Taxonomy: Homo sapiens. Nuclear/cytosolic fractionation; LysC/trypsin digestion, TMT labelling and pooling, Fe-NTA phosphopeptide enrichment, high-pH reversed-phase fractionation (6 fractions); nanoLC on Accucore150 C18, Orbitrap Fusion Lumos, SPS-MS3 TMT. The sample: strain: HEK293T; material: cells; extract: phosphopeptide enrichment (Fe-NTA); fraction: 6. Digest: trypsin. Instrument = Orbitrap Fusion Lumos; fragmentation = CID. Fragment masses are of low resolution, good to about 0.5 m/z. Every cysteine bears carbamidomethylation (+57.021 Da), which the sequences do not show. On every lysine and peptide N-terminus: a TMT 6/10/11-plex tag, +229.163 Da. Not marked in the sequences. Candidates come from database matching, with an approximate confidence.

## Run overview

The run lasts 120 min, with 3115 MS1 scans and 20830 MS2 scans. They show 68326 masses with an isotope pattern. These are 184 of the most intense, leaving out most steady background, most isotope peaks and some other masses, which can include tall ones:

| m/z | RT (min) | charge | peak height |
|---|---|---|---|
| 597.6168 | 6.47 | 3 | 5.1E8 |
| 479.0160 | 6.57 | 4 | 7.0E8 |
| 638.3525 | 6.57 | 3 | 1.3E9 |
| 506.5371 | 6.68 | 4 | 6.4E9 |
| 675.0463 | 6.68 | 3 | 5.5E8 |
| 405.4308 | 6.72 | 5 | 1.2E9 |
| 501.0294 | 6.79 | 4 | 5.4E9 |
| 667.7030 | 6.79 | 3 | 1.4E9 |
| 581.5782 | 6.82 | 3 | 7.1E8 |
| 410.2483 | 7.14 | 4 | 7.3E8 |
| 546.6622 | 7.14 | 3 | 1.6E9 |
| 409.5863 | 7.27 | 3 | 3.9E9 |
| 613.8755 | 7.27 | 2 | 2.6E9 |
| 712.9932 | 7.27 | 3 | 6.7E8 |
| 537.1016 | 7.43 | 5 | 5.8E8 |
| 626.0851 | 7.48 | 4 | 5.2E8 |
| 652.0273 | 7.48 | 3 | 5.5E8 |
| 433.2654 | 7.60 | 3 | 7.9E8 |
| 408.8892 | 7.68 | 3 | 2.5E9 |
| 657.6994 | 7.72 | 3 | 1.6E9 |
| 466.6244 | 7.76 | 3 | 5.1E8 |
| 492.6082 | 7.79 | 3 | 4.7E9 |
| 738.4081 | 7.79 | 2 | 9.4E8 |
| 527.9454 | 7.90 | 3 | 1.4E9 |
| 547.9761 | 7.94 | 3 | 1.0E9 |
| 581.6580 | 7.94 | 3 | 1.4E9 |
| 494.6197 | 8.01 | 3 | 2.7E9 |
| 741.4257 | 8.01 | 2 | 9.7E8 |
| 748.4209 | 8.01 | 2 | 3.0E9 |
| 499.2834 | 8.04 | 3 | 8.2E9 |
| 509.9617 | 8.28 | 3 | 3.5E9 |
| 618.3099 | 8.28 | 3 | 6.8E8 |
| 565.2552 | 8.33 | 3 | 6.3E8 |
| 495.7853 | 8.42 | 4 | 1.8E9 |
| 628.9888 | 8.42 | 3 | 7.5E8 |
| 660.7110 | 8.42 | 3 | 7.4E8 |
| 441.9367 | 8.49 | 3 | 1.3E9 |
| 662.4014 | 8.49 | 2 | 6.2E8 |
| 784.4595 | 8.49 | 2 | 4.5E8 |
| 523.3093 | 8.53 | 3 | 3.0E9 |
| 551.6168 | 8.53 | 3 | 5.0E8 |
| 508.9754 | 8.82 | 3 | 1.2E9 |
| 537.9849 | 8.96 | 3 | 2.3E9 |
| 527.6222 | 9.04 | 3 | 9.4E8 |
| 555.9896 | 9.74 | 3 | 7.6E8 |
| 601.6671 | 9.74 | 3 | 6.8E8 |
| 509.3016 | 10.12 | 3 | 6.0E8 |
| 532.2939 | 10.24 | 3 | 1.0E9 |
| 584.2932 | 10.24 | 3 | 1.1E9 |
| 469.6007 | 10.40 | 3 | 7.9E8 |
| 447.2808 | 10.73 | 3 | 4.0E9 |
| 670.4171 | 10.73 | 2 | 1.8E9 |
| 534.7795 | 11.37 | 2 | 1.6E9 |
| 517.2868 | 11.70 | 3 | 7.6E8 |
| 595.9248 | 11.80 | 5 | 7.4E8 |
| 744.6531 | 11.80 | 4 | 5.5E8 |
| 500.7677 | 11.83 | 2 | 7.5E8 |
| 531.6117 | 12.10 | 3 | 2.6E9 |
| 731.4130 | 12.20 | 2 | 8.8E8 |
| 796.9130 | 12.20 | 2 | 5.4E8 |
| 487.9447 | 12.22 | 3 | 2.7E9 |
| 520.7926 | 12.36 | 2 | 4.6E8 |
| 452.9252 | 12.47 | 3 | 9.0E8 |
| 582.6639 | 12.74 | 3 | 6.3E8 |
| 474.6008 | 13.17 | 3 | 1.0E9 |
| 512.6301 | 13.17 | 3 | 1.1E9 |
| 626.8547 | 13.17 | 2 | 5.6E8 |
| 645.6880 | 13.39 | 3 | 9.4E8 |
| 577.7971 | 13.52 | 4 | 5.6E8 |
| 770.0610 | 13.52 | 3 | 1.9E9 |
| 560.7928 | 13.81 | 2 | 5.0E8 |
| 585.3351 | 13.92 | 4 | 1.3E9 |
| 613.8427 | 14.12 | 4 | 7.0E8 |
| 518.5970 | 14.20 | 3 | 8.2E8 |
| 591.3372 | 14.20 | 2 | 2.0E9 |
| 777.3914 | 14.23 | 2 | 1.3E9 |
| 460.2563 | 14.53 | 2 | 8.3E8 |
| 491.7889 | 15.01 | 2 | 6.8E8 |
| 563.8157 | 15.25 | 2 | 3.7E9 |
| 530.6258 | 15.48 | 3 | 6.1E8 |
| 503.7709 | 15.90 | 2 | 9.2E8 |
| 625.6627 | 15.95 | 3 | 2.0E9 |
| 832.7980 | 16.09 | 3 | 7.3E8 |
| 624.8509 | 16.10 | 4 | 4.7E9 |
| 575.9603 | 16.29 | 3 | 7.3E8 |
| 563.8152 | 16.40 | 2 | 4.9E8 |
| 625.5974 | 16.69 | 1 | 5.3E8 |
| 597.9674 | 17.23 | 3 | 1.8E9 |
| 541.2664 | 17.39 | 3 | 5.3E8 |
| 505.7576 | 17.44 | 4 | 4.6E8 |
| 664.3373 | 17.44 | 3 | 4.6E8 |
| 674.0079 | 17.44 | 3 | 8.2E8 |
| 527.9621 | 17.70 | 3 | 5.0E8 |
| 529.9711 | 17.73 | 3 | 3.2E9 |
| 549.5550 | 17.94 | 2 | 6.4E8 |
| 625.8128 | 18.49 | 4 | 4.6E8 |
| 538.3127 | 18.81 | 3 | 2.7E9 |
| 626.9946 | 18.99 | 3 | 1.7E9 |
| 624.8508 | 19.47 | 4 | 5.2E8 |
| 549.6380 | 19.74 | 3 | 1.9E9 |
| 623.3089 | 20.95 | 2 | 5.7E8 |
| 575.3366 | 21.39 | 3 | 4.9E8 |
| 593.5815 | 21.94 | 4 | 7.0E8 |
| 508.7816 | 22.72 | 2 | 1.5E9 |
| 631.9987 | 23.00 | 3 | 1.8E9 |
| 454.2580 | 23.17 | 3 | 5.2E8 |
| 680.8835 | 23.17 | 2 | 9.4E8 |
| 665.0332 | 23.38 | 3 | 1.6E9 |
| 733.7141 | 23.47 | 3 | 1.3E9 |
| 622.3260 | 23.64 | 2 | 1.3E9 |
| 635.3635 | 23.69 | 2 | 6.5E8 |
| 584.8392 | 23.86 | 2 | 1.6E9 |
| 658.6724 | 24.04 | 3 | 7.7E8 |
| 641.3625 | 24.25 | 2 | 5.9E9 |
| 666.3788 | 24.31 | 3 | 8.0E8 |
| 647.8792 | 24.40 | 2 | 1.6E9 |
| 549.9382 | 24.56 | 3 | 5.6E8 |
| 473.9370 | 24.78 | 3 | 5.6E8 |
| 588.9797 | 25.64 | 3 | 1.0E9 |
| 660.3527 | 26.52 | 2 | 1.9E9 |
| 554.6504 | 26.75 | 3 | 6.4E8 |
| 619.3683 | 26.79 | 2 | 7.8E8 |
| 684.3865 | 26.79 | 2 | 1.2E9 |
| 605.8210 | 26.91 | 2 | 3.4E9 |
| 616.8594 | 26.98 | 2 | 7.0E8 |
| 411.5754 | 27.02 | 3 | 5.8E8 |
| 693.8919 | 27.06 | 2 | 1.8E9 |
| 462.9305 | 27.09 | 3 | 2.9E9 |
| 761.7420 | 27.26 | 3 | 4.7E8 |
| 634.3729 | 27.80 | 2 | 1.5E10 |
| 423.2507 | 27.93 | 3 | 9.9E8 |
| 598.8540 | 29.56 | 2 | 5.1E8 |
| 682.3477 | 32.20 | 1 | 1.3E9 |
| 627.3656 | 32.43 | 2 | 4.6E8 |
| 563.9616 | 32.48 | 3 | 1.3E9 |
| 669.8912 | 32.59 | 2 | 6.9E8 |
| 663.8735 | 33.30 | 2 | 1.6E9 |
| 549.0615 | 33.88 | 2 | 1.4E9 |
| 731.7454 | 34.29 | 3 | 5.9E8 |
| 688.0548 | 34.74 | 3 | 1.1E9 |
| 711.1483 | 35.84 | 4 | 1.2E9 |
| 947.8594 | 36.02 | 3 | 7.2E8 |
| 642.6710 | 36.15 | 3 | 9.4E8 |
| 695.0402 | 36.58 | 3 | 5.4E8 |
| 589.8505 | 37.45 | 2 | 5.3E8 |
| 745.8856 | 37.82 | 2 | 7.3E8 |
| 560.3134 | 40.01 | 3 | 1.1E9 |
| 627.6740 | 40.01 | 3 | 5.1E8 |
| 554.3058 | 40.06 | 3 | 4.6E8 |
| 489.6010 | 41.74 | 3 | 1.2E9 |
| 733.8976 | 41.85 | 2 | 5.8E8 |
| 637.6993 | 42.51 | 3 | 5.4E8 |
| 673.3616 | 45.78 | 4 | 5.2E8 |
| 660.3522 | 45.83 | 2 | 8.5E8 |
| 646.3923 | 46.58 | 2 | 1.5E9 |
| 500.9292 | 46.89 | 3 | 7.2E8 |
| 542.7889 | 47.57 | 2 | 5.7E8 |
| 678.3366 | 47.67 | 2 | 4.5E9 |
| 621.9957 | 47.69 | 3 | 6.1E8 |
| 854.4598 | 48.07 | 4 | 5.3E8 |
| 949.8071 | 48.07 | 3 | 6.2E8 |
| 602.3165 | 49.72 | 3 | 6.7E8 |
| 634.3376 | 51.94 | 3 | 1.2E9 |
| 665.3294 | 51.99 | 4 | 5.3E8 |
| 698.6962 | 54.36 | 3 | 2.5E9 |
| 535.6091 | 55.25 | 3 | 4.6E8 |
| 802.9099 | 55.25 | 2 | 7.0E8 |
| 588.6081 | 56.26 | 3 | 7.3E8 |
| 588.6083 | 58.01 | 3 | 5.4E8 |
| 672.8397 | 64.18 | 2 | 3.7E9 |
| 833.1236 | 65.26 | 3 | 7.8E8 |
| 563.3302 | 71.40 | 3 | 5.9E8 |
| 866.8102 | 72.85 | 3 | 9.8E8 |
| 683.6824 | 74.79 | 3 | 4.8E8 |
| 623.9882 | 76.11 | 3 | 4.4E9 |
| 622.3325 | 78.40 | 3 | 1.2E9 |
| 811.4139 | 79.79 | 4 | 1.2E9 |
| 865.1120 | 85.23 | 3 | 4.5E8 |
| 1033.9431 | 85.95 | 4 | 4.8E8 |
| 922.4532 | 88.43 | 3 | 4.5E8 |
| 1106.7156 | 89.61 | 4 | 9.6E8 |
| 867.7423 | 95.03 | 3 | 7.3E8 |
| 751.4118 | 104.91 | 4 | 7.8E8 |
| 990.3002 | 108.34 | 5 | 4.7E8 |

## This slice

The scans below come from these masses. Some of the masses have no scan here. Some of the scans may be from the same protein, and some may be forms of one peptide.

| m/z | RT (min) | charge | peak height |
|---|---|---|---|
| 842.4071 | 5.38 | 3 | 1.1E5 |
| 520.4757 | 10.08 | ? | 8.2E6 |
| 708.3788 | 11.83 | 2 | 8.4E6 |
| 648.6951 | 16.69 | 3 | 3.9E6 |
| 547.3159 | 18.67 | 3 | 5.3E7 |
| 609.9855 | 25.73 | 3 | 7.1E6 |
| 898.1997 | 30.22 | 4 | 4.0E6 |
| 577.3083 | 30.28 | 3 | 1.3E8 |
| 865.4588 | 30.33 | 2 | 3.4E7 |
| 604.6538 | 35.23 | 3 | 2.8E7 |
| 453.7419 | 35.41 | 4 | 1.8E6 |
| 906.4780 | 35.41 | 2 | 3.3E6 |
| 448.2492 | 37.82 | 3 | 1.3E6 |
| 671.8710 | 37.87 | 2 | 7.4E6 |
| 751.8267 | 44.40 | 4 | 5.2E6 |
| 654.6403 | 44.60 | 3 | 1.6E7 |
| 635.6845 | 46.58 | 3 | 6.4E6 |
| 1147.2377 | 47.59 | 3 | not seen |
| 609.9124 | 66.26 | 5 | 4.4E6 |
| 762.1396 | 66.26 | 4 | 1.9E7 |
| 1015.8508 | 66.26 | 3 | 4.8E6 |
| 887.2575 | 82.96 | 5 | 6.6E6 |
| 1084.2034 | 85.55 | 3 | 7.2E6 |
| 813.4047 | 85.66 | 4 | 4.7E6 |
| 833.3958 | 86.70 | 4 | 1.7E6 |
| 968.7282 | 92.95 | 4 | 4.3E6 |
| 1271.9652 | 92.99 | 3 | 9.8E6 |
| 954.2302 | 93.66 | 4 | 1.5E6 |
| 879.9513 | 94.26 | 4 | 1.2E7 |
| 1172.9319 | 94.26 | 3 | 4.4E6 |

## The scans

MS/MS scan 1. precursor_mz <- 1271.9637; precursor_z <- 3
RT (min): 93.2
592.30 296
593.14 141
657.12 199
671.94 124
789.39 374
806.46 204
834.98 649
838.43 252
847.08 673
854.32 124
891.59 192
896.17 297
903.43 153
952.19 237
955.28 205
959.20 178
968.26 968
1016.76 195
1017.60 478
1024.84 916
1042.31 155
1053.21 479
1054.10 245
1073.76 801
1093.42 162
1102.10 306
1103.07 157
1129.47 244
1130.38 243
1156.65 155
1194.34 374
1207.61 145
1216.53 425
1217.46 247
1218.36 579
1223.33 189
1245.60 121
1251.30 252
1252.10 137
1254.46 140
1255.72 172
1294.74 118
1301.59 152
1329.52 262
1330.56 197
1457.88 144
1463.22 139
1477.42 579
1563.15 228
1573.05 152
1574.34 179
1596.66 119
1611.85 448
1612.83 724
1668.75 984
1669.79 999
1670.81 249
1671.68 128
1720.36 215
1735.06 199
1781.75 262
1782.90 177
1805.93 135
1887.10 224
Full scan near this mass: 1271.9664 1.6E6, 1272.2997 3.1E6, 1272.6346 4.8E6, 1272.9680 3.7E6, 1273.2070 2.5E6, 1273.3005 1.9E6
Proposed sequence: KISENSYS(ph)LDDLEIGPGQLSSSTFDSEK (very low, 35%); or KISENS(ph)YSLDDLEIGPGQLSSSTFDSEK (very low, 35%); or KIS(ph)ENSYSLDDLEIGPGQLSSSTFDSEK (very low, 25%)
Positional isomers that this scan does not fully resolve.
Peak assignments (first sequence): y3 = 592.30 | y5 = 854.32 | y6 = 955.28 | y7 = 1042.31 | y8 = 1129.47 | y9 = 1216.53 | y10 = 1329.52 | y11 = 1457.88 | y13^2 = 806.46 | y14 = 1668.75 | y14^2 = 834.98 | y15 = 1781.75 | y15^2 = 891.59 | b10^2 = 838.43 | b11^2 = 896.17 | b14^2 = 1073.76 | b15^2 = 1102.10 | b10-H3PO4^2 = 789.39 | b11-H3PO4^2 = 847.08 | b12-H3PO4 = 1805.93 | b12-H3PO4^2 = 903.43 | b13-H3PO4^2 = 968.26 | b14-H3PO4^2 = 1024.84 | b15-H3PO4^2 = 1053.21 | b18-H3PO4^2 = 1194.34 | y13 or b25^2 = 1611.85 | y3 isotope = 593.14 | y9 isotope = 1217.46 | y10 isotope = 1330.56 | y14 isotope = 1669.79 | y15 isotope = 1782.90

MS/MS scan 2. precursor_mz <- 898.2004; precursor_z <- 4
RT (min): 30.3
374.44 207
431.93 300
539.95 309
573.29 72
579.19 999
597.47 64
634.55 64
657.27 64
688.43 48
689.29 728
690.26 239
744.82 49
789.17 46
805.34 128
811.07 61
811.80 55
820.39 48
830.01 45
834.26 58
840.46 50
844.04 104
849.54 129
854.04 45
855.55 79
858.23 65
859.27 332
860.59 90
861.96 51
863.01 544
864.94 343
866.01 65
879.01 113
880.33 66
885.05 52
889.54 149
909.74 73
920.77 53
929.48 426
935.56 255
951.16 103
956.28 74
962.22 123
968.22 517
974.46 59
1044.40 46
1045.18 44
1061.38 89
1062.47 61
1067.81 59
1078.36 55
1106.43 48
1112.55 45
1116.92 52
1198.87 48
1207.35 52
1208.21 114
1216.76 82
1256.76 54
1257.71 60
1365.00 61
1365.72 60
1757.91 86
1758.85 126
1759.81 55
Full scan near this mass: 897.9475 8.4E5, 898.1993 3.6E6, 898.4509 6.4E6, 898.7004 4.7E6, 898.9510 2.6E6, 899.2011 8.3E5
Proposed sequence: LSSGDPSTSPSLSQTTPS(ph)KDTDDQSRK (low, 55%); or LSSGDPSTSPSLSQTT(ph)PSKDTDDQSRK (very low, 25%); or LSSGDPSTSPSLS(ph)QTTPSKDTDDQSRK (very low, 5%)
Positional isomers that this scan does not fully resolve.
Peak assignments (first sequence): y4^2 = 374.44 | y5^2 = 431.93 | y7^2 = 539.95 | y8^2 = 597.47 | y15^3 = 744.82 | y17^2 = 1216.76 | y18^3 = 844.04 | y22^3 = 968.22 | b5 = 689.29 | b8 = 974.46 | b9 = 1061.38 | b22^2 = 1365.00 | y12-H3PO4^2 = 909.74 | y15-H3PO4^2 = 1067.81 | b7-H2O = 855.55 | b16-H2O = 1757.91 | b16-NH3 = 1758.85 | y11-H3PO4^2 or y10^2 = 859.27 | y21^3 or y22-H3PO4^3 = 935.56 | y22-H2O^3 or y22-NH3^3 = 962.22 | b5 isotope = 690.26 | b9 isotope = 1062.47 | b16-NH3 isotope = 1759.81

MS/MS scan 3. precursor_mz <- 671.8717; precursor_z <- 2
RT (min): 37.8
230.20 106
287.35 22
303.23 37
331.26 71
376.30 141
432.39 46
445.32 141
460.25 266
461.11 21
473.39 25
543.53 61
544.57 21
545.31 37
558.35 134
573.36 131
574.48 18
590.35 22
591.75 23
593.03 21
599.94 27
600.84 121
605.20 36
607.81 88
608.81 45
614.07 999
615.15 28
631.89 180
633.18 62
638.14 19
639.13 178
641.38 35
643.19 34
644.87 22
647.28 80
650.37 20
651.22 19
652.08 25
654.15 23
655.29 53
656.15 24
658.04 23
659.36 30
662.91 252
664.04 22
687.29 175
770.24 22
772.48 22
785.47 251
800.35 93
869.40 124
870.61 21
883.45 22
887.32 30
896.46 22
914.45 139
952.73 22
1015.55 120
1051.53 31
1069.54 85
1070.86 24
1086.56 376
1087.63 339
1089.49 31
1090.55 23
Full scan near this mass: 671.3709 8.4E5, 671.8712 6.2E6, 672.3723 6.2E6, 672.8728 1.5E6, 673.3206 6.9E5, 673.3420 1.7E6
Proposed sequence: TELNLS(ph)K (high, 90%)
Peak assignments: y1 = 376.30 | y5 = 883.45 | b1 = 331.26 | b2 = 460.25 | b3 = 573.36 | b4 = 687.29 | b5 = 800.35 | y2-H3PO4 = 445.32 | y3-H3PO4 = 558.35 | y5-H3PO4 = 785.47 | y6-H3PO4 = 914.45 | b6-H3PO4 = 869.40 | a1 = 303.23 | a2 = 432.39 | a3 = 545.31 | a4 = 659.36 | a5 = 772.48 | p-H2O^2 = 662.91 | b2 isotope = 461.11 | b3 isotope = 574.48

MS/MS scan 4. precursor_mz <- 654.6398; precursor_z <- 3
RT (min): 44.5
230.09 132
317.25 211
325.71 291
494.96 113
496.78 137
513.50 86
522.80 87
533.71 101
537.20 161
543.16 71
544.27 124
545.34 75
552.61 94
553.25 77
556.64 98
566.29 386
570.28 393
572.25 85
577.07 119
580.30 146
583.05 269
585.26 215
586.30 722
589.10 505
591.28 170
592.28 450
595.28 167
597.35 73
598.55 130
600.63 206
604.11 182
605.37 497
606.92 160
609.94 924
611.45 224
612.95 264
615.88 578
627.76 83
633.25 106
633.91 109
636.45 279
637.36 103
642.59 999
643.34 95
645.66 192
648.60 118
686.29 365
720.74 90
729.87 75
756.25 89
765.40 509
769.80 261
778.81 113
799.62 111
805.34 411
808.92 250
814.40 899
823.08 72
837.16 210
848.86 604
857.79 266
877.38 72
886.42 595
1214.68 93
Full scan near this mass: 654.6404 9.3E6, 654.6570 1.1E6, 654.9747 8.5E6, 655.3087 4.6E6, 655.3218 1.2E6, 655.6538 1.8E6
Proposed sequence: RPHFPQFS(ph)YSASGTA (moderate, 75%); or RPHFPQFSYS(ph)ASGTA (very low, 25%)
Positional isomers that this scan does not fully resolve.
Peak assignments (first sequence): y8 = 823.08 | b6^2 = 496.78 | b7^2 = 570.28 | b10^2 = 778.81 | b11^2 = 814.40 | b12^2 = 857.79 | b13^2 = 886.42 | y3-H2O = 230.09 | b9-H3PO4^2 = 686.29 | b10-H3PO4^2 = 729.87 | b11-H3PO4^2 = 765.40 | b12-H3PO4^2 = 808.92 | b12-H2O^2 = 848.86 | b13-H2O^2 = 877.38 | a3 = 592.28

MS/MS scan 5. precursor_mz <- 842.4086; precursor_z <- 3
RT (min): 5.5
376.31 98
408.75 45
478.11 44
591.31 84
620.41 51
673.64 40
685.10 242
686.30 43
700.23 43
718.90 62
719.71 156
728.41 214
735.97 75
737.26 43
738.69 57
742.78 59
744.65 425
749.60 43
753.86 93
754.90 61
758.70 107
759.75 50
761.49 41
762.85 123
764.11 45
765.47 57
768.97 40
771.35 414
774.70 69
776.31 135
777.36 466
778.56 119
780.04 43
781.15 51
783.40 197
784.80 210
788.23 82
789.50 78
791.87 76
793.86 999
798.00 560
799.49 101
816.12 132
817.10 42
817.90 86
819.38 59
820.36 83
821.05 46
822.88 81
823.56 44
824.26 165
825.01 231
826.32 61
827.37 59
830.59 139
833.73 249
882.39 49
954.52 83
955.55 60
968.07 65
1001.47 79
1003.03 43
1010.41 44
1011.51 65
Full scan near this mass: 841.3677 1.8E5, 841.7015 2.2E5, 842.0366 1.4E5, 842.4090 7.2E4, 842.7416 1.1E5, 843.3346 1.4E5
Proposed sequence: ADSPVHM(ox)EQQSRT(ph)ELDK (very low, 30%); or ADSPVHM(ox)EQQS(ph)RTELDK (very low, 15%); or ADS(ph)PVHM(ox)EQQSRTELDK (very low, 10%)
Positional isomers that this scan does not fully resolve.
Peak assignments (first sequence): y1 = 376.31 | b10^2 = 685.10 | b11^2 = 728.41 | y5-H3PO4^2 = 408.75 | y13-H2O^2 = 954.52

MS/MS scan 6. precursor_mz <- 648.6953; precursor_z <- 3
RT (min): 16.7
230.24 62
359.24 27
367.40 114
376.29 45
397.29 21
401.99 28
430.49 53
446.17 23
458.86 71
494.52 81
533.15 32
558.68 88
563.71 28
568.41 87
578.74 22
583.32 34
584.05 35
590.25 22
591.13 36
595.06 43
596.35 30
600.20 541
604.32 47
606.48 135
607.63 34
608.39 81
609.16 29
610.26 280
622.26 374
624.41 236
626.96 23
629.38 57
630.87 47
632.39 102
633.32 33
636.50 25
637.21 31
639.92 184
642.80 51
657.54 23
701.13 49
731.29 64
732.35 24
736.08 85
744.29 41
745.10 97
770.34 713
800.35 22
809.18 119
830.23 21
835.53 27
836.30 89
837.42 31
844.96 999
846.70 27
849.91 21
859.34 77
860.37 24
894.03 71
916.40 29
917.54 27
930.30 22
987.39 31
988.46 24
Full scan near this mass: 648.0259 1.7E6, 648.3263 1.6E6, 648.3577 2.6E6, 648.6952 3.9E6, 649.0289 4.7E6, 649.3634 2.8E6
Proposed sequence: ESSVVQAGGS(ph)KK (high, 90%)
Peak assignments: y1 = 376.29 | y2^2 = 367.40 | b2 = 446.17 | b3 = 533.15 | b4 = 632.39 | b5 = 731.29 | b7 = 930.30 | b8 = 987.39 | b10^2 = 606.48 | y5-H3PO4 = 916.40 | y7-H3PO4^2 = 558.68 | b11-H3PO4^2 = 736.08 | b4 isotope = 633.32 | b5 isotope = 732.35 | b8 isotope = 988.46

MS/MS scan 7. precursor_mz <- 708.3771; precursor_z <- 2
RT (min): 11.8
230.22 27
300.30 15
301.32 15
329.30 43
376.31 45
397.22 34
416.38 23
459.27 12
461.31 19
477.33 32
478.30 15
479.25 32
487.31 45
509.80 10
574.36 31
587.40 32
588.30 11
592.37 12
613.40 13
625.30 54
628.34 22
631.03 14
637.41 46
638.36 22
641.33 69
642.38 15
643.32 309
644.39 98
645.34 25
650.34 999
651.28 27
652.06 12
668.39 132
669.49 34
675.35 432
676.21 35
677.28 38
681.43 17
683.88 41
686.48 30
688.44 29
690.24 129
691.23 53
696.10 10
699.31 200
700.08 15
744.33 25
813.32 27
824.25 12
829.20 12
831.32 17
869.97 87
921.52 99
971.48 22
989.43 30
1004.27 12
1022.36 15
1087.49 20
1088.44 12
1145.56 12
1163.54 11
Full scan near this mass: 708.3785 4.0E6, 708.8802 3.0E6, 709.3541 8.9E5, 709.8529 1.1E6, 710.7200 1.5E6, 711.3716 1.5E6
Proposed sequence: VSASS(ph)PTTK (very high, 98%)
Peak assignments: y1 = 376.31 | y2 = 477.33 | y4 = 675.35 | y8 = 1087.49 | b1 = 329.30 | b3 = 487.31 | b4 = 574.36 | y5-H3PO4 = 744.33 | y8-H3PO4 = 989.43 | b5-H3PO4 = 643.32 | b7-H2O = 921.52 | p-H2O^2 = 699.31 | b5-H3PO4 isotope = 644.39 | y4 isotope = 676.21 | y8 isotope = 1088.44

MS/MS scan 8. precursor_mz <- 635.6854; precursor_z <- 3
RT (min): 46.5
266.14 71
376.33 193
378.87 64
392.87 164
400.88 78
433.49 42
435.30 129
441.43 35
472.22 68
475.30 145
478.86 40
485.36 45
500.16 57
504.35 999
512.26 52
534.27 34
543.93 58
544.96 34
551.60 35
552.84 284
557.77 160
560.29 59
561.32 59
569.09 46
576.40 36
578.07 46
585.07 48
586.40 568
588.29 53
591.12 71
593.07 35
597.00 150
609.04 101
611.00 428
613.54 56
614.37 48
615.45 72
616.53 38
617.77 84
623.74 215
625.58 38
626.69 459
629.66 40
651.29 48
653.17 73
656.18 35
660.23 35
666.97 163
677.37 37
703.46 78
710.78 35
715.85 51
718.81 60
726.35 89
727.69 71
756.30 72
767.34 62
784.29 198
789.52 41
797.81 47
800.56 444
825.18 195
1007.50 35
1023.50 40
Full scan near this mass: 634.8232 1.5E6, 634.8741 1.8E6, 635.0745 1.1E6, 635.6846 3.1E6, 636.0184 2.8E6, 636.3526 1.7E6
Proposed sequence: RVPAMPGS(ph)PVEVK (very high, 99%)
Peak assignments: y1 = 376.33 | y2 = 475.30 | y4 = 703.46 | y5 = 800.56 | y9^2 = 626.69 | b2 = 485.36 | b5 = 784.29 | b5^2 = 392.87 | b6^2 = 441.43 | b10^2 = 651.29 | y3-H2O = 586.40 | y6-H3PO4^2 = 435.30 | y8-H3PO4 = 1023.50 | y9-H2O^2 = 617.77 | b8-H3PO4^2 = 504.35 | b11-H3PO4^2 = 666.97

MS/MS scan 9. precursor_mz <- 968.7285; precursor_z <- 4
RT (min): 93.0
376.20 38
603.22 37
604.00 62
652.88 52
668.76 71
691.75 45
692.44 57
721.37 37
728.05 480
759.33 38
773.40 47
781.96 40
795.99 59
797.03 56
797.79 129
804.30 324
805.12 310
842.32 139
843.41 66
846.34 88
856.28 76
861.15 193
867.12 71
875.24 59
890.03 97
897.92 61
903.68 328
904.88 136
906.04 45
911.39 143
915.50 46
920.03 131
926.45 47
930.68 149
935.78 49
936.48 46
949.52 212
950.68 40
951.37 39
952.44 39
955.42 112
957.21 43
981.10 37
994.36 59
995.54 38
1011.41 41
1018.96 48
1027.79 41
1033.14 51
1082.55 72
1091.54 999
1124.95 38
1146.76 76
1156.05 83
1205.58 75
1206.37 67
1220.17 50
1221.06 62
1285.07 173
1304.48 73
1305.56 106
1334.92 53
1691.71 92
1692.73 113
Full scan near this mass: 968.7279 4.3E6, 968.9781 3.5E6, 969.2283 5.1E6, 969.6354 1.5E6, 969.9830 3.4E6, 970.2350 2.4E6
Proposed sequence: EQQNIS(ph)PVVEEEPEFSLPQPSLHDLTQDK (high, 90%)
Peak assignments: y1 = 376.20 | y12^2 = 804.30 | y13^2 = 861.15 | y17^2 = 1091.54 | y17^3 = 728.05 | y18^2 = 1156.05 | y19^2 = 1220.17 | y21^3 = 890.03 | y23^3 = 955.42 | b5 = 842.32 | b8 = 1205.58 | b9 = 1304.48 | b12 = 1691.71 | b15^2 = 1033.14 | b6-H3PO4 = 911.39 | b12^2 or b13-H3PO4^2 = 846.34 | y23-H2O^3 or y23-NH3^3 = 949.52 | y20^2 or b20-H2O^2 = 1285.07 | b5 isotope = 843.41

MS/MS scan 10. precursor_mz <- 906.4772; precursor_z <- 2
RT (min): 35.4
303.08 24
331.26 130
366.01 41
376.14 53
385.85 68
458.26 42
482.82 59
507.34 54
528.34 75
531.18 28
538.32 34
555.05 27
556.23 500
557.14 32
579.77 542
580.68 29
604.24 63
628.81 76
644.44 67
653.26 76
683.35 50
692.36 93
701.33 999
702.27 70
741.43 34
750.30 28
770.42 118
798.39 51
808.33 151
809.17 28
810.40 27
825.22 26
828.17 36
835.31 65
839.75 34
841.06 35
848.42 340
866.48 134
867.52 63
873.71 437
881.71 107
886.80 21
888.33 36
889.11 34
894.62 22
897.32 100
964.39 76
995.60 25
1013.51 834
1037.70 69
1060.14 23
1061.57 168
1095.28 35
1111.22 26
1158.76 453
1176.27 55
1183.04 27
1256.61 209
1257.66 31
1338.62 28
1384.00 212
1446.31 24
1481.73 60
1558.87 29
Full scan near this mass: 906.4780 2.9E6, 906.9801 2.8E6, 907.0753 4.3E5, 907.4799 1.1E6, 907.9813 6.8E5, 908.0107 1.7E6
Proposed sequence: TPQPPPPS(ph)PPMK (very high, 99%)
Peak assignments: y1 = 376.14 | y2 = 507.34 | y3 = 604.24 | y4 = 701.33 | y9 = 1256.61 | y9^2 = 628.81 | y11 = 1481.73 | y11^2 = 741.43 | b1 = 331.26 | b3 = 556.23 | b4 = 653.26 | b5 = 750.30 | y4-H2O = 683.35 | y5-H3PO4 = 770.42 | y7-H3PO4 = 964.39 | y7-H3PO4^2 = 482.82 | y8-H3PO4 = 1061.57 | y8-H3PO4^2 = 531.18 | y9-H3PO4 = 1158.76 | y9-H3PO4^2 = 579.77 | y11-H3PO4^2 = 692.36 | b3-H2O = 538.32 | b8-H3PO4 = 1013.51 | b11-H3PO4 = 1338.62 | a1 = 303.08 | a3 = 528.34 | p-H2O^2 = 897.32 | b3 isotope = 557.14 | y4 isotope = 702.27 | y9 isotope = 1257.66

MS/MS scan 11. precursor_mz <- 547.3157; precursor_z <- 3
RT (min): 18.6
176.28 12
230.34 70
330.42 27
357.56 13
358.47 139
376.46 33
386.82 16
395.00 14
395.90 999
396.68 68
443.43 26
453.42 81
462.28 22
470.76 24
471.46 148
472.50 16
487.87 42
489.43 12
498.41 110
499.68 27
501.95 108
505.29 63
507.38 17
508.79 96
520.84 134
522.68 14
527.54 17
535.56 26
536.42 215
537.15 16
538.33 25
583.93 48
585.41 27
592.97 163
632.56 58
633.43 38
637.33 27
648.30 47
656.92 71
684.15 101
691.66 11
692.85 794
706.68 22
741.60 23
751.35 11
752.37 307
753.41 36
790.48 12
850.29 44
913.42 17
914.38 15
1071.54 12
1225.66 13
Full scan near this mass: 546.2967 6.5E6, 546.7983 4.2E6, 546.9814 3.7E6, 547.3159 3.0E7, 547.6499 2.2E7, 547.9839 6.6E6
Proposed sequence: QLPS(ph)DGKK (very high, 99%)
Peak assignments: y1 = 376.46 | y6^2 = 585.41 | b2 = 471.46 | y5-H3PO4^2 = 487.87 | y6-H3PO4^2 = 536.42 | y7-H3PO4^2 = 592.97 | b5-H3PO4 = 752.37 | b7-H3PO4^2 = 583.93 | a1 = 330.42 | a2 = 443.43 | y3^2 or y7-H3PO4^3 = 395.90 | y4^2 or b2-H2O = 453.42 | b2 isotope = 472.50 | b5-H3PO4 isotope = 753.41

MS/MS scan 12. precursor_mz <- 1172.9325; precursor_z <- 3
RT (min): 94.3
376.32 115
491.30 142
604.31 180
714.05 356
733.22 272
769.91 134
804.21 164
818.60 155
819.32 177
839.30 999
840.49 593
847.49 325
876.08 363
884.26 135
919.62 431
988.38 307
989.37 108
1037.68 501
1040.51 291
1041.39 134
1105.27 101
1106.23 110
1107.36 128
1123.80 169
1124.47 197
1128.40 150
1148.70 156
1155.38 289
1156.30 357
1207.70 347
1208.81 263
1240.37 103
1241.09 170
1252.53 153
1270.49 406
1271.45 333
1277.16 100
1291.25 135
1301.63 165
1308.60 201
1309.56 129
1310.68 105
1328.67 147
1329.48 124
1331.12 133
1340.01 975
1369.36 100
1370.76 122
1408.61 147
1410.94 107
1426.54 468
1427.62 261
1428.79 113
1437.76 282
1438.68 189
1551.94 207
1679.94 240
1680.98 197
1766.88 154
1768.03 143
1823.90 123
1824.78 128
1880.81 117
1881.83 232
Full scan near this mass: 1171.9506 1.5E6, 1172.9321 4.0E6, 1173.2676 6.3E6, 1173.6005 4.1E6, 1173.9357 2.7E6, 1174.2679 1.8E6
Proposed sequence: PLQTGLPTGLTENQSGGPLGVDS(ph)PSAELDK (high, 95%)
Peak assignments: y1 = 376.32 | y2 = 491.30 | y3 = 604.31 | y4 = 733.22 | y5 = 804.21 | y7 = 988.38 | y8 = 1155.38 | y9 = 1270.49 | y10 = 1369.36 | y11 = 1426.54 | y11^2 = 714.05 | y14^2 = 847.49 | y15^2 = 876.08 | y16^2 = 919.62 | y18^2 = 1040.51 | y19^2 = 1105.27 | y22^2 = 1241.09 | y23^2 = 1291.25 | y24^2 = 1340.01 | b6 = 839.30 | b8 = 1037.68 | b10 = 1207.70 | b11 = 1308.60 | b12 = 1437.76 | b13 = 1551.94 | b14 = 1679.94 | b15 = 1766.88 | b15^2 = 884.26 | b16 = 1823.90 | b17 = 1880.81 | b21^2 = 1124.47 | y9-H2O = 1252.53 | y11-H3PO4 = 1328.67 | y13-H3PO4^2 = 769.91 | y11-H2O or b27-H3PO4^2 = 1408.61 | b6 isotope = 840.49 | y7 isotope = 989.37 | b10 isotope = 1208.81 | y9 isotope = 1271.45 | b11 isotope = 1309.56 | y11-H3PO4 isotope = 1329.48 | y11 isotope = 1427.62 | b12 isotope = 1438.68 | b14 isotope = 1680.98 | b15 isotope = 1768.03 | b16 isotope = 1824.78

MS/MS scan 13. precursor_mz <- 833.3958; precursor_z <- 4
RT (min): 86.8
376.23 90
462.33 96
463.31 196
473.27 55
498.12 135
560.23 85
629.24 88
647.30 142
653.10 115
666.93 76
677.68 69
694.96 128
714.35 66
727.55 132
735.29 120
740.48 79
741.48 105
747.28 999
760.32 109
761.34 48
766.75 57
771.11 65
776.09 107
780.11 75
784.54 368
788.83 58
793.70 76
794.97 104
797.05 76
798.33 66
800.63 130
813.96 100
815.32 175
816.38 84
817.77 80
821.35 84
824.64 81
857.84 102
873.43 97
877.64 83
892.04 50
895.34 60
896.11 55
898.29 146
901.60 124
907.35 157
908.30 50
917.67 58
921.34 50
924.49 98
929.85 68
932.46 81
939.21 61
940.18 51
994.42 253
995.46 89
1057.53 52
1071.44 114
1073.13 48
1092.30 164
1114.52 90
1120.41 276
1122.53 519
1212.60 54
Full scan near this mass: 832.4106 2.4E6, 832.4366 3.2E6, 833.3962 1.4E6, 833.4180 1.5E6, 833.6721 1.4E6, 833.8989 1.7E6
Proposed sequence: DLGNPNT(ph)APPT(ph)PELHGINPVFLSSNPSR (high, 90%)
Peak assignments: y4 = 473.27 | y5 = 560.23 | y6 = 647.30 | y7 = 760.32 | y8 = 907.35 | y17^2 = 932.46 | y19^2 = 1071.44 | y20^2 = 1120.41 | y20^3 = 747.28 | y24^3 = 901.60 | b4 = 629.24 | b8 = 1092.30 | b17^2 = 1057.53 | b18^2 = 1114.52 | b20^2 = 1212.60 | b8-H3PO4 = 994.42 | y7 isotope = 761.34 | y8 isotope = 908.30 | b8-H3PO4 isotope = 995.46

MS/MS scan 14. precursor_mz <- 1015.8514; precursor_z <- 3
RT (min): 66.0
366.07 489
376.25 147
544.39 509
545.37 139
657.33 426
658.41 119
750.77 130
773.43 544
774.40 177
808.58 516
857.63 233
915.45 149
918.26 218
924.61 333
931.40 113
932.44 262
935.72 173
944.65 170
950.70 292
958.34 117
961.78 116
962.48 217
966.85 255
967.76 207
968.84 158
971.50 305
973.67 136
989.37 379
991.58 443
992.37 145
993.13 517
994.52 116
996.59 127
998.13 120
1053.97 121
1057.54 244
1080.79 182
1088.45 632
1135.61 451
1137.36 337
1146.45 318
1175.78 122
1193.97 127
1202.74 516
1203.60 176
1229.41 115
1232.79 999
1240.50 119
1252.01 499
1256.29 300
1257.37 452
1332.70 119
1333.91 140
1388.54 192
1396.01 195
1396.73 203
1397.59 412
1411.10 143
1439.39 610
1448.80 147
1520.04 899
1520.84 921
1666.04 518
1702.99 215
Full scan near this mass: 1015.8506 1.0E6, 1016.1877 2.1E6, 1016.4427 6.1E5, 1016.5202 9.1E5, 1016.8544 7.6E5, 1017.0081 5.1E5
Proposed sequence: KADS(ph)EEERDDVSTLGSMLPAK (very high, 98%)
Peak assignments: y1 = 376.25 | y3 = 544.39 | y4 = 657.33 | y7 = 932.44 | y9 = 1146.45 | y11 = 1332.70 | y15^2 = 924.61 | y16^2 = 989.37 | y17^2 = 1053.97 | y18^2 = 1137.36 | b3 = 773.43 | b12^2 = 950.70 | b14^2 = 1057.54 | b18^2 = 1252.01 | b5-H3PO4 = 971.50 | b9-H3PO4^2 = 750.77 | b10-H3PO4^2 = 808.58 | b16-H3PO4^2 = 1080.79 | b18-H3PO4^2 = 1202.74 | y7-NH3 or y15-H2O^2 = 915.45 | y3 isotope = 545.37 | b3 isotope = 774.40

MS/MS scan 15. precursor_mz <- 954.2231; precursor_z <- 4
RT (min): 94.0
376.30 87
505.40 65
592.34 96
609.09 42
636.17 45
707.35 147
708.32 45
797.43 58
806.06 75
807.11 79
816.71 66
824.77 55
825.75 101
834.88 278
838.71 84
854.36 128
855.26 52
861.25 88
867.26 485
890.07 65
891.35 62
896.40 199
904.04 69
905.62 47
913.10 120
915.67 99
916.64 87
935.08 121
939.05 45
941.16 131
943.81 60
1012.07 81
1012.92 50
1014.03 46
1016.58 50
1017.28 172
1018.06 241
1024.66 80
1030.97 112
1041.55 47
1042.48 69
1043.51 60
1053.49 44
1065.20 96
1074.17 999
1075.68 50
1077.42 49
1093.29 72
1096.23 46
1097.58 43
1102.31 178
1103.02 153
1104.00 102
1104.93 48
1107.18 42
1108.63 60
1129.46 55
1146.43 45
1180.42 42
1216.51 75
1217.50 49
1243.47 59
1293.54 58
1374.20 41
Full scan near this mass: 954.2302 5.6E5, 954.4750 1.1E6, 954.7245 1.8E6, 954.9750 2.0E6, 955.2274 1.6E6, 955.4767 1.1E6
Proposed sequence: KISENSYS(ph)LDDLEIGPGQLSSSTFDSEK (low, 40%); or KISENS(ph)YSLDDLEIGPGQLSSSTFDSEK (very low, 30%); or KISENSY(ph)SLDDLEIGPGQLSSSTFDSEK (very low, 30%)
Positional isomers that this scan does not fully resolve.
Peak assignments (first sequence): y1 = 376.30 | y2 = 505.40 | y3 = 592.34 | y4 = 707.35 | y5 = 854.36 | y7 = 1042.48 | y8 = 1129.46 | y9 = 1216.51 | y14^2 = 834.88 | b10^2 = 838.71 | b11^2 = 896.40 | b13^2 = 1017.28 | b15^2 = 1102.31 | y4 isotope = 708.32 | y5 isotope = 855.26 | y9 isotope = 1217.50

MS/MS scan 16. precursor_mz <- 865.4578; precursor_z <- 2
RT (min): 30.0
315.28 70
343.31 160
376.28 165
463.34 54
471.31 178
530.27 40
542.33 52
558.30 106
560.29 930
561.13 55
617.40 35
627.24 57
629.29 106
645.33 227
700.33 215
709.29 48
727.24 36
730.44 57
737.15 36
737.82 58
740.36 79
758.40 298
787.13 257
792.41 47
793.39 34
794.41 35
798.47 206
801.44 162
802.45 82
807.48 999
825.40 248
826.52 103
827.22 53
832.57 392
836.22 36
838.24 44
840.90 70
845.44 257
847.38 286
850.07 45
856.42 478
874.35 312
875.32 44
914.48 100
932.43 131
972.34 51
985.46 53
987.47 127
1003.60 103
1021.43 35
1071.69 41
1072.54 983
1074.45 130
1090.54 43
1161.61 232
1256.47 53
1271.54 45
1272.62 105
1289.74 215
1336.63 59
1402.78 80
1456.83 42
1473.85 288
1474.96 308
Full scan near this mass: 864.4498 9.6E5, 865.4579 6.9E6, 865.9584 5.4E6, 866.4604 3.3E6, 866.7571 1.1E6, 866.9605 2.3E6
Proposed sequence: IQSSLSSAS(ph)PSK (very high, 98%)
Peak assignments: y1 = 376.28 | y2 = 463.34 | y3 = 560.29 | y4 = 727.24 | y5 = 798.47 | y7 = 972.34 | b1 = 343.31 | b2 = 471.31 | b3 = 558.30 | b4 = 645.33 | b5 = 758.40 | b6 = 845.44 | b7 = 932.43 | b8 = 1003.60 | y3-H2O = 542.33 | y4-H3PO4 = 629.29 | y4-H2O = 709.29 | y5-H3PO4 = 700.33 | y7-H3PO4 = 874.35 | y8-H3PO4 = 987.47 | y9-H3PO4 = 1074.45 | y10-H3PO4 = 1161.61 | y11-H3PO4 = 1289.74 | b4-H2O = 627.24 | b5-H2O = 740.36 | b7-H2O = 914.48 | b8-H2O = 985.46 | b9-H3PO4 = 1072.54 | b11-H2O = 1336.63 | a1 = 315.28 | a3 = 530.27 | a4 = 617.40 | a5 = 730.44 | p-H2O^2 = 856.42 | y3 isotope = 561.13 | y7-H3PO4 isotope = 875.32

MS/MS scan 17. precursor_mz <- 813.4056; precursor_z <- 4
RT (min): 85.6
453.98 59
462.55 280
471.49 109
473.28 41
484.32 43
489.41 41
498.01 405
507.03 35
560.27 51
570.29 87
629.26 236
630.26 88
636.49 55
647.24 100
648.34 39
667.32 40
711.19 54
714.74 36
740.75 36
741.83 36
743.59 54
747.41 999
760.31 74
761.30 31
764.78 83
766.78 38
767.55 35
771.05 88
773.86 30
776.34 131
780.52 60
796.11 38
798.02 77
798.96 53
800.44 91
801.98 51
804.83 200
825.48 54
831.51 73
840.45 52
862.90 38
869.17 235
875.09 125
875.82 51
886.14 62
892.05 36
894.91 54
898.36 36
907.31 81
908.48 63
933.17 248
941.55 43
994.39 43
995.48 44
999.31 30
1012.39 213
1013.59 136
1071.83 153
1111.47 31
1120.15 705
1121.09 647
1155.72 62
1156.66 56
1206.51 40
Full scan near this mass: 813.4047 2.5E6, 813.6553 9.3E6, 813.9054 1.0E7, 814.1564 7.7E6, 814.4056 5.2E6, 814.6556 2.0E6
Compared with scan 13, the neutral mass is about 79.96 Da lighter. The peaks in common include that scan's y4, y5, y6, y7, y8, y19^2, y20^2 and y20^3. Shifted by that mass: scan 13's b8 to 1012.39.
Proposed sequence: DLGNPNTAPPT(ph)PELHGINPVFLSSNPSR (high, 90%)
Peak assignments: y4 = 473.28 | y5 = 560.27 | y6 = 647.24 | y7 = 760.31 | y8 = 907.31 | y19^2 = 1071.83 | y20^2 = 1120.15 | y20^3 = 747.41 | b4 = 629.26 | b6 = 840.45 | b7 = 941.55 | b8 = 1012.39 | b8-NH3 = 995.48 | y16-H2O^2 or y24^3 = 875.09 | y6 isotope = 648.34 | y7 isotope = 761.30

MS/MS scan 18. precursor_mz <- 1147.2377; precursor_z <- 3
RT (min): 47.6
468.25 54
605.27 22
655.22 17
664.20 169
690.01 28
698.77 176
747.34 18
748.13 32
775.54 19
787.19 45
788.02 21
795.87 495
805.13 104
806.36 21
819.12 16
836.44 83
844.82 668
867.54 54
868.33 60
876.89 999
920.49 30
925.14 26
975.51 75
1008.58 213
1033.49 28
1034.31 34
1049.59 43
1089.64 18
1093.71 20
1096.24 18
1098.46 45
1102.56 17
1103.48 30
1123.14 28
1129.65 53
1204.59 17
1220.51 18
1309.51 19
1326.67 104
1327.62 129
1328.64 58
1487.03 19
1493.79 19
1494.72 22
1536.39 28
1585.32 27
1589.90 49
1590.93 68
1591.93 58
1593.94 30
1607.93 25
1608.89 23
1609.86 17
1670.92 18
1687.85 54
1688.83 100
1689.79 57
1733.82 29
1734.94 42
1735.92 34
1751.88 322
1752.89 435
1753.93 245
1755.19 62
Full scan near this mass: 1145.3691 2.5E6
Proposed sequence: AFKPEETSSNSDPPS(ph)PPVLN(deam)NSHPVPR (low, 50%); or AFKPEETSSNSDPPS(ph)PPVLNNSHPVPR via the M+1 peak (very low, 30%); or AFKPEETSSNSDPPS(ph)PPVLNN(deam)SHPVPR (very low, 5%)
A deamidated peptide is hard to tell from a heavier isotope of the unmodified one.
Peak assignments (first sequence): y4 = 468.25 | y5 = 605.27 | y12 = 1327.62 | y12^2 = 664.20 | y13 = 1494.72 | y13^2 = 748.13 | y15 = 1688.83 | y15^2 = 844.82 | b12 = 1751.88 | b12^2 = 876.89 | b13^2 = 925.14 | y13-H3PO4^2 = 698.77 | y14-H3PO4 = 1493.79 | y15-H3PO4 = 1590.93 | b12-H2O = 1733.82 | b12-NH3 = 1734.94 | y12 isotope = 1328.64 | y15 isotope = 1689.79 | b12-NH3 isotope = 1735.92 | b12 isotope = 1752.89

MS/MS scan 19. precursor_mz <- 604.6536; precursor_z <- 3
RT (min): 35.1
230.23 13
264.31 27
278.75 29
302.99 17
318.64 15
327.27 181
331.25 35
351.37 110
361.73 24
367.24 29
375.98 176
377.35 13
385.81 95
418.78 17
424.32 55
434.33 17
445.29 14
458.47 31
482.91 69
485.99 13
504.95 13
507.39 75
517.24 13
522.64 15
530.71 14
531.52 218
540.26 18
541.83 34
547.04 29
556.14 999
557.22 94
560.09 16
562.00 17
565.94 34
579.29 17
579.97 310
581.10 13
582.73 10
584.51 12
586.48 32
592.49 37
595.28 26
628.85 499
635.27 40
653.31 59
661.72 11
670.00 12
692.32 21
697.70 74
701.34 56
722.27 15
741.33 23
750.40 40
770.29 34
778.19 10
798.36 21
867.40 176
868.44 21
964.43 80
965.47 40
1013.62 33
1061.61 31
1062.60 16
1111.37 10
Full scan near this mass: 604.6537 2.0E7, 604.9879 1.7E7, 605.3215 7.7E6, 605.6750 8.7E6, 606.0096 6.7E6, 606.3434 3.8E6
Same neutral mass as scan 10, in a different charge state and at about the same time. Shared peaks include scan 10's b1, b5, y4, y9^2 and y11^2.
Proposed sequence: TPQPPPPS(ph)PPMK (very high, 99%)
Peak assignments: y4 = 701.34 | y4^2 = 351.37 | y9^2 = 628.85 | y11^2 = 741.33 | b1 = 331.25 | b4^2 = 327.27 | b5 = 750.40 | b6^2 = 424.32 | y5-H3PO4 = 770.29 | y5-H3PO4^2 = 385.81 | y6-H3PO4 = 867.40 | y7-H3PO4 = 964.43 | y7-H3PO4^2 = 482.91 | y8-H3PO4 = 1061.61 | y11-H3PO4^2 = 692.32 | b4-H2O = 635.27 | b8-H3PO4 = 1013.62 | y1 or b5^2 = 375.98 | y8-H3PO4^2 or y7^2 = 531.52 | b8^2 or b3 = 556.14 | y9-H3PO4^2 or y8^2 = 579.97

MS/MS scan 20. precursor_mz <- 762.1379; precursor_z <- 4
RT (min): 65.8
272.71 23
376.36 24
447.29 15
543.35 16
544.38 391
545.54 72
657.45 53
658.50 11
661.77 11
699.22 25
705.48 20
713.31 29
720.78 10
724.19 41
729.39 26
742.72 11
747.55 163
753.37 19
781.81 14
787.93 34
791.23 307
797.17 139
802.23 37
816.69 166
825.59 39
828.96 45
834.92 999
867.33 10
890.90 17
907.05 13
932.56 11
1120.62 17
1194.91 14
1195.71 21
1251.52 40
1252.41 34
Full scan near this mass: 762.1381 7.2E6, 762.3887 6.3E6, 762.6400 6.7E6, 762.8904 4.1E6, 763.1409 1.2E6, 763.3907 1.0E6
Same neutral mass as scan 14, in a different charge state and at about the same time. Shared peaks include that scan's y1, y3 and y4.
Proposed sequence: KADS(ph)EEERDDVSTLGSMLPAK (low, 55%); or KADSEEERDDVS(ph)TLGSMLPAK (very low, 25%); or KADSEEERDDVST(ph)LGSMLPAK (very low, 15%)
Positional isomers that this scan does not fully resolve.
Peak assignments (first sequence): y1 = 376.36 | y3 = 544.38 | y3^2 = 272.71 | y4 = 657.45 | b14^3 = 705.48 | b18^3 = 834.92 | y20-H3PO4^3 = 787.93 | b16-H2O^3 = 747.55 | b18-H3PO4^3 = 802.23 | b17^3 or y19^3 = 797.17 | y3 isotope = 545.54

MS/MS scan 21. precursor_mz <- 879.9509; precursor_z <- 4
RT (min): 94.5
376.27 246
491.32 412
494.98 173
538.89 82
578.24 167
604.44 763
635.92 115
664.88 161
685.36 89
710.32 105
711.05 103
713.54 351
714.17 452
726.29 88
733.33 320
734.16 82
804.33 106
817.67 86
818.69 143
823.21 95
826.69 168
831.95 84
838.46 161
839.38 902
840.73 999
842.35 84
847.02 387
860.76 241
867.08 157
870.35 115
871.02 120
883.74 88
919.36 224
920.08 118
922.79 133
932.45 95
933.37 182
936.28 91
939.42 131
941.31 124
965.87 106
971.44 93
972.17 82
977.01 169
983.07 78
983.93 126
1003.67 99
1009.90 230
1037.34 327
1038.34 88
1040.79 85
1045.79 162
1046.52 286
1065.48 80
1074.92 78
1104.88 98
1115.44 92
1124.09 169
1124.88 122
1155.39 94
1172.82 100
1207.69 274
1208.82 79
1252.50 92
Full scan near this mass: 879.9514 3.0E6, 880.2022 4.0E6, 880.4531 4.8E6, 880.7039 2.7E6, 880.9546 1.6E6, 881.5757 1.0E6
Same neutral mass as scan 12, in a different charge state and at about the same time. Shared peaks include scan 12's y1, y2, y3, y4, y5, y11^2, y18^2 and y19^2.
Proposed sequence: PLQTGLPTGLTENQSGGPLGVDS(ph)PSAELDK (moderate, 80%); or PLQTGLPTGLTENQSGGPLGVDSPS(ph)AELDK (very low, 20%)
Positional isomers that this scan does not fully resolve.
Peak assignments (first sequence): y1 = 376.27 | y2 = 491.32 | y3 = 604.44 | y4 = 733.33 | y5 = 804.33 | y7^2 = 494.98 | y9^2 = 635.92 | y10^2 = 685.36 | y11^2 = 714.17 | y18^2 = 1040.79 | y19^2 = 1104.88 | b5 = 726.29 | b6 = 839.38 | b10 = 1207.69 | b17^2 = 941.31 | b20^2 = 1074.92 | b21^2 = 1124.09 | y9-H2O = 1252.50 | b19-H2O^2 or b8 = 1037.34 | y8 or y20^2 = 1155.39 | y4 isotope = 734.16 | b10 isotope = 1208.82

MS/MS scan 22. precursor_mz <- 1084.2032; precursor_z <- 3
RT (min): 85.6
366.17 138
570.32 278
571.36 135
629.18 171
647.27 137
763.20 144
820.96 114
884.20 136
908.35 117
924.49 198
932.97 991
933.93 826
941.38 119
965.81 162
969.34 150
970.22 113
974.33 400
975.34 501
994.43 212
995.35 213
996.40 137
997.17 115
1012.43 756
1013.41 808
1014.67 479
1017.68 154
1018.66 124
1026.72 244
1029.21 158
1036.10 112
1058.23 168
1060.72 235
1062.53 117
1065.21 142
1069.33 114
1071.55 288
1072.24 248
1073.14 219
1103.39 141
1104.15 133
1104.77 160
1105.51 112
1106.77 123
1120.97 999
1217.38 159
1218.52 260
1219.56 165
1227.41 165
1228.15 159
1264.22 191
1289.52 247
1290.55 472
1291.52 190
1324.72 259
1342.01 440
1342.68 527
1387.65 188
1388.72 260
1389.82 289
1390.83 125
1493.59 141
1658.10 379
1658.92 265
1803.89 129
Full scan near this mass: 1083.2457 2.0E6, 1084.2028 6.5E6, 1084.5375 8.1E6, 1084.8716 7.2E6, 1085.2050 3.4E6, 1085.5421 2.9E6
The same neutral mass as scan 17, in a different charge state and at about the same time. Shared peaks include that scan's b7, b8, y6 and y19^2.
Proposed sequence: DLGNPNTAPPT(ph)PELHGINPVFLSSNPSR (high, 90%)
Peak assignments: y6 = 647.27 | y10 = 1103.39 | y11 = 1217.38 | y14^2 = 763.20 | y16^2 = 884.20 | y19^2 = 1071.55 | b7 = 941.38 | b8 = 1012.43 | b17^2 = 1017.68 | b24^2 = 1389.82 | y18-H3PO4^2 = 974.33 | y19-H2O^2 = 1062.53 | y21-H3PO4^2 = 1106.77 | b8-H2O = 994.43 | b4 or y6-H2O = 629.18 | y13 or b11 = 1387.65

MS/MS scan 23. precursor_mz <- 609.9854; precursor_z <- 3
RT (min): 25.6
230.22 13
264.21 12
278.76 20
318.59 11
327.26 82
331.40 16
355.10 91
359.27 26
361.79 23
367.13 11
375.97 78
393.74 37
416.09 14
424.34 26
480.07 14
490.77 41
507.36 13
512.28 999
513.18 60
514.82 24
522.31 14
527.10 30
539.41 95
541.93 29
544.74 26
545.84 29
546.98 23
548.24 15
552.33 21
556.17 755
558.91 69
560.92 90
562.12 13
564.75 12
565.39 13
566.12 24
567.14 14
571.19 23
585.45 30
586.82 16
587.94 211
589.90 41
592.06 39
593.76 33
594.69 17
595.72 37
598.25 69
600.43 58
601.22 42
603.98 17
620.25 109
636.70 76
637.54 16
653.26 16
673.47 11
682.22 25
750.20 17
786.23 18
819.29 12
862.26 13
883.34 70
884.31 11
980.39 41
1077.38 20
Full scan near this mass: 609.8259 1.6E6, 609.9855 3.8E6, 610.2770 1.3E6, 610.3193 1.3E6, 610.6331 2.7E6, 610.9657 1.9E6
Compared with scan 19, the neutral mass is about 16.00 Da heavier. Recurring here: that scan's b4^2 and b6^2. Shifted by that mass, divided by the ion's charge: that scan's y9^2 to 636.70.
Proposed sequence: TPQPPPPS(ph)PPM(ox)K (very high, 99%)
Peak assignments: y3 = 620.25 | y9^2 = 636.70 | b4^2 = 327.26 | b6^2 = 424.34 | y5-H3PO4^2 = 393.74 | y6-H3PO4 = 883.34 | y7-H3PO4 = 980.39 | y7-H3PO4^2 = 490.77 | b9-H2O^2 = 595.72 | y8-H3PO4^2 or y7^2 = 539.41 | b3 or b8^2 = 556.17 | y9-H3PO4^2 or y8^2 = 587.94

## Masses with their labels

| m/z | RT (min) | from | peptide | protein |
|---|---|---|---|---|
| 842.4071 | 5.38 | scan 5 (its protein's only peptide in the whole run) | ADSPVHM(ox)EQQSRT(ph)ELDK (only a guess) | MED26, if the peptide is right (rests on one peptide) |
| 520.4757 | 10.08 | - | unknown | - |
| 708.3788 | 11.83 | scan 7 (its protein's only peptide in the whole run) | VSASS(ph)PTTK | PHF20 (rests on one peptide) |
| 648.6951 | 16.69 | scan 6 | ESSVVQAGGS(ph)KK | OBI1 |
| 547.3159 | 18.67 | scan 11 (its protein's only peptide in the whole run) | QLPS(ph)DGKK | ABCC4 (rests on one peptide) |
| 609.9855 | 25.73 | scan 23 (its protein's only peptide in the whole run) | TPQPPPPS(ph)PPM(ox)K | PRR14 (rests on one peptide) |
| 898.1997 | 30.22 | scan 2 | LSSGDPSTSPSLSQTTPS(ph)KDTDDQSRK (site uncertain) | EYA3 |
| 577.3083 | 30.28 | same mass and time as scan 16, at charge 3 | IQSSLSSAS(ph)PSK | OBI1 |
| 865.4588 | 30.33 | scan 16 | IQSSLSSAS(ph)PSK | OBI1 |
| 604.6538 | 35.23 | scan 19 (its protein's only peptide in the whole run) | TPQPPPPS(ph)PPMK | PRR14 (rests on one peptide) |
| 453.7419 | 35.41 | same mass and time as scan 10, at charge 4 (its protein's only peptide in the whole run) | TPQPPPPS(ph)PPMK | PRR14 (rests on one peptide) |
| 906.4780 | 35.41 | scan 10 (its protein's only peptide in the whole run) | TPQPPPPS(ph)PPMK | PRR14 (rests on one peptide) |
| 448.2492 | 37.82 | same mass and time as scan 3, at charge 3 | TELNLS(ph)K | OBI1 |
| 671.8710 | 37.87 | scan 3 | TELNLS(ph)K | OBI1 |
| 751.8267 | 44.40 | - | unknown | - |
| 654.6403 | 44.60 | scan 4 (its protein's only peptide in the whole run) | RPHFPQFS(ph)YSASGTA (site uncertain) | AKT1 (rests on one peptide) |
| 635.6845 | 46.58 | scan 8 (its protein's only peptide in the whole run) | RVPAMPGS(ph)PVEVK | CBFA2T2 (rests on one peptide) |
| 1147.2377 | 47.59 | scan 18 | AFKPEETSSNSDPPS(ph)PPVLN(deam)NSHPVPR (uncertain) | ZFC3H1 |
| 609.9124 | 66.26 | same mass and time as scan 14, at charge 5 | KADS(ph)EEERDDVSTLGSMLPAK | PHC1 |
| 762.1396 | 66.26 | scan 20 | KADS(ph)EEERDDVSTLGSMLPAK (site uncertain) | PHC1 |
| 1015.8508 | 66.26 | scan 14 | KADS(ph)EEERDDVSTLGSMLPAK | PHC1 |
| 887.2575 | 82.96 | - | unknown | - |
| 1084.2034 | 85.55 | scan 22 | DLGNPNTAPPT(ph)PELHGINPVFLSSNPSR | PHC1 |
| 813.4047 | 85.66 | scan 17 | DLGNPNTAPPT(ph)PELHGINPVFLSSNPSR | PHC1 |
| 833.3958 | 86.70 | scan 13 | DLGNPNT(ph)APPT(ph)PELHGINPVFLSSNPSR | PHC1 |
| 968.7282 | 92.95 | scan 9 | EQQNIS(ph)PVVEEEPEFSLPQPSLHDLTQDK | ZFC3H1 |
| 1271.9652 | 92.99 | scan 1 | KISENSYS(ph)LDDLEIGPGQLSSSTFDSEK (site uncertain) | LIMA1 |
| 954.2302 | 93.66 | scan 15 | KISENSYS(ph)LDDLEIGPGQLSSSTFDSEK (site uncertain) | LIMA1 |
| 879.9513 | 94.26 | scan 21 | PLQTGLPTGLTENQSGGPLGVDS(ph)PSAELDK (site uncertain) | PHC1 |
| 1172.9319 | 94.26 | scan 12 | PLQTGLPTGLTENQSGGPLGVDS(ph)PSAELDK | PHC1 |

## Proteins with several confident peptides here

- Scans 3, 6 and 16: 3 peptides of ORC ubiquitin ligase 1 (OBI1, Q5W0B1). These scans cover residues 407-418, 587-593 and 711-722 of its 726 residues.
- Scans 9 and 18: 2 peptides of Zinc finger C3H1 domain-containing protein (ZFC3H1, O60293). These scans cover residues 641-667 and 993-1021 of its 1989 residues.
- Scans 12, 13, 14, 17, 20, 21 and 22: 3 peptides of Polyhomeotic-like protein 1 (PHC1, P78364). These scans cover residues 642-662, 764-793 and 912-939 of its 1004 residues.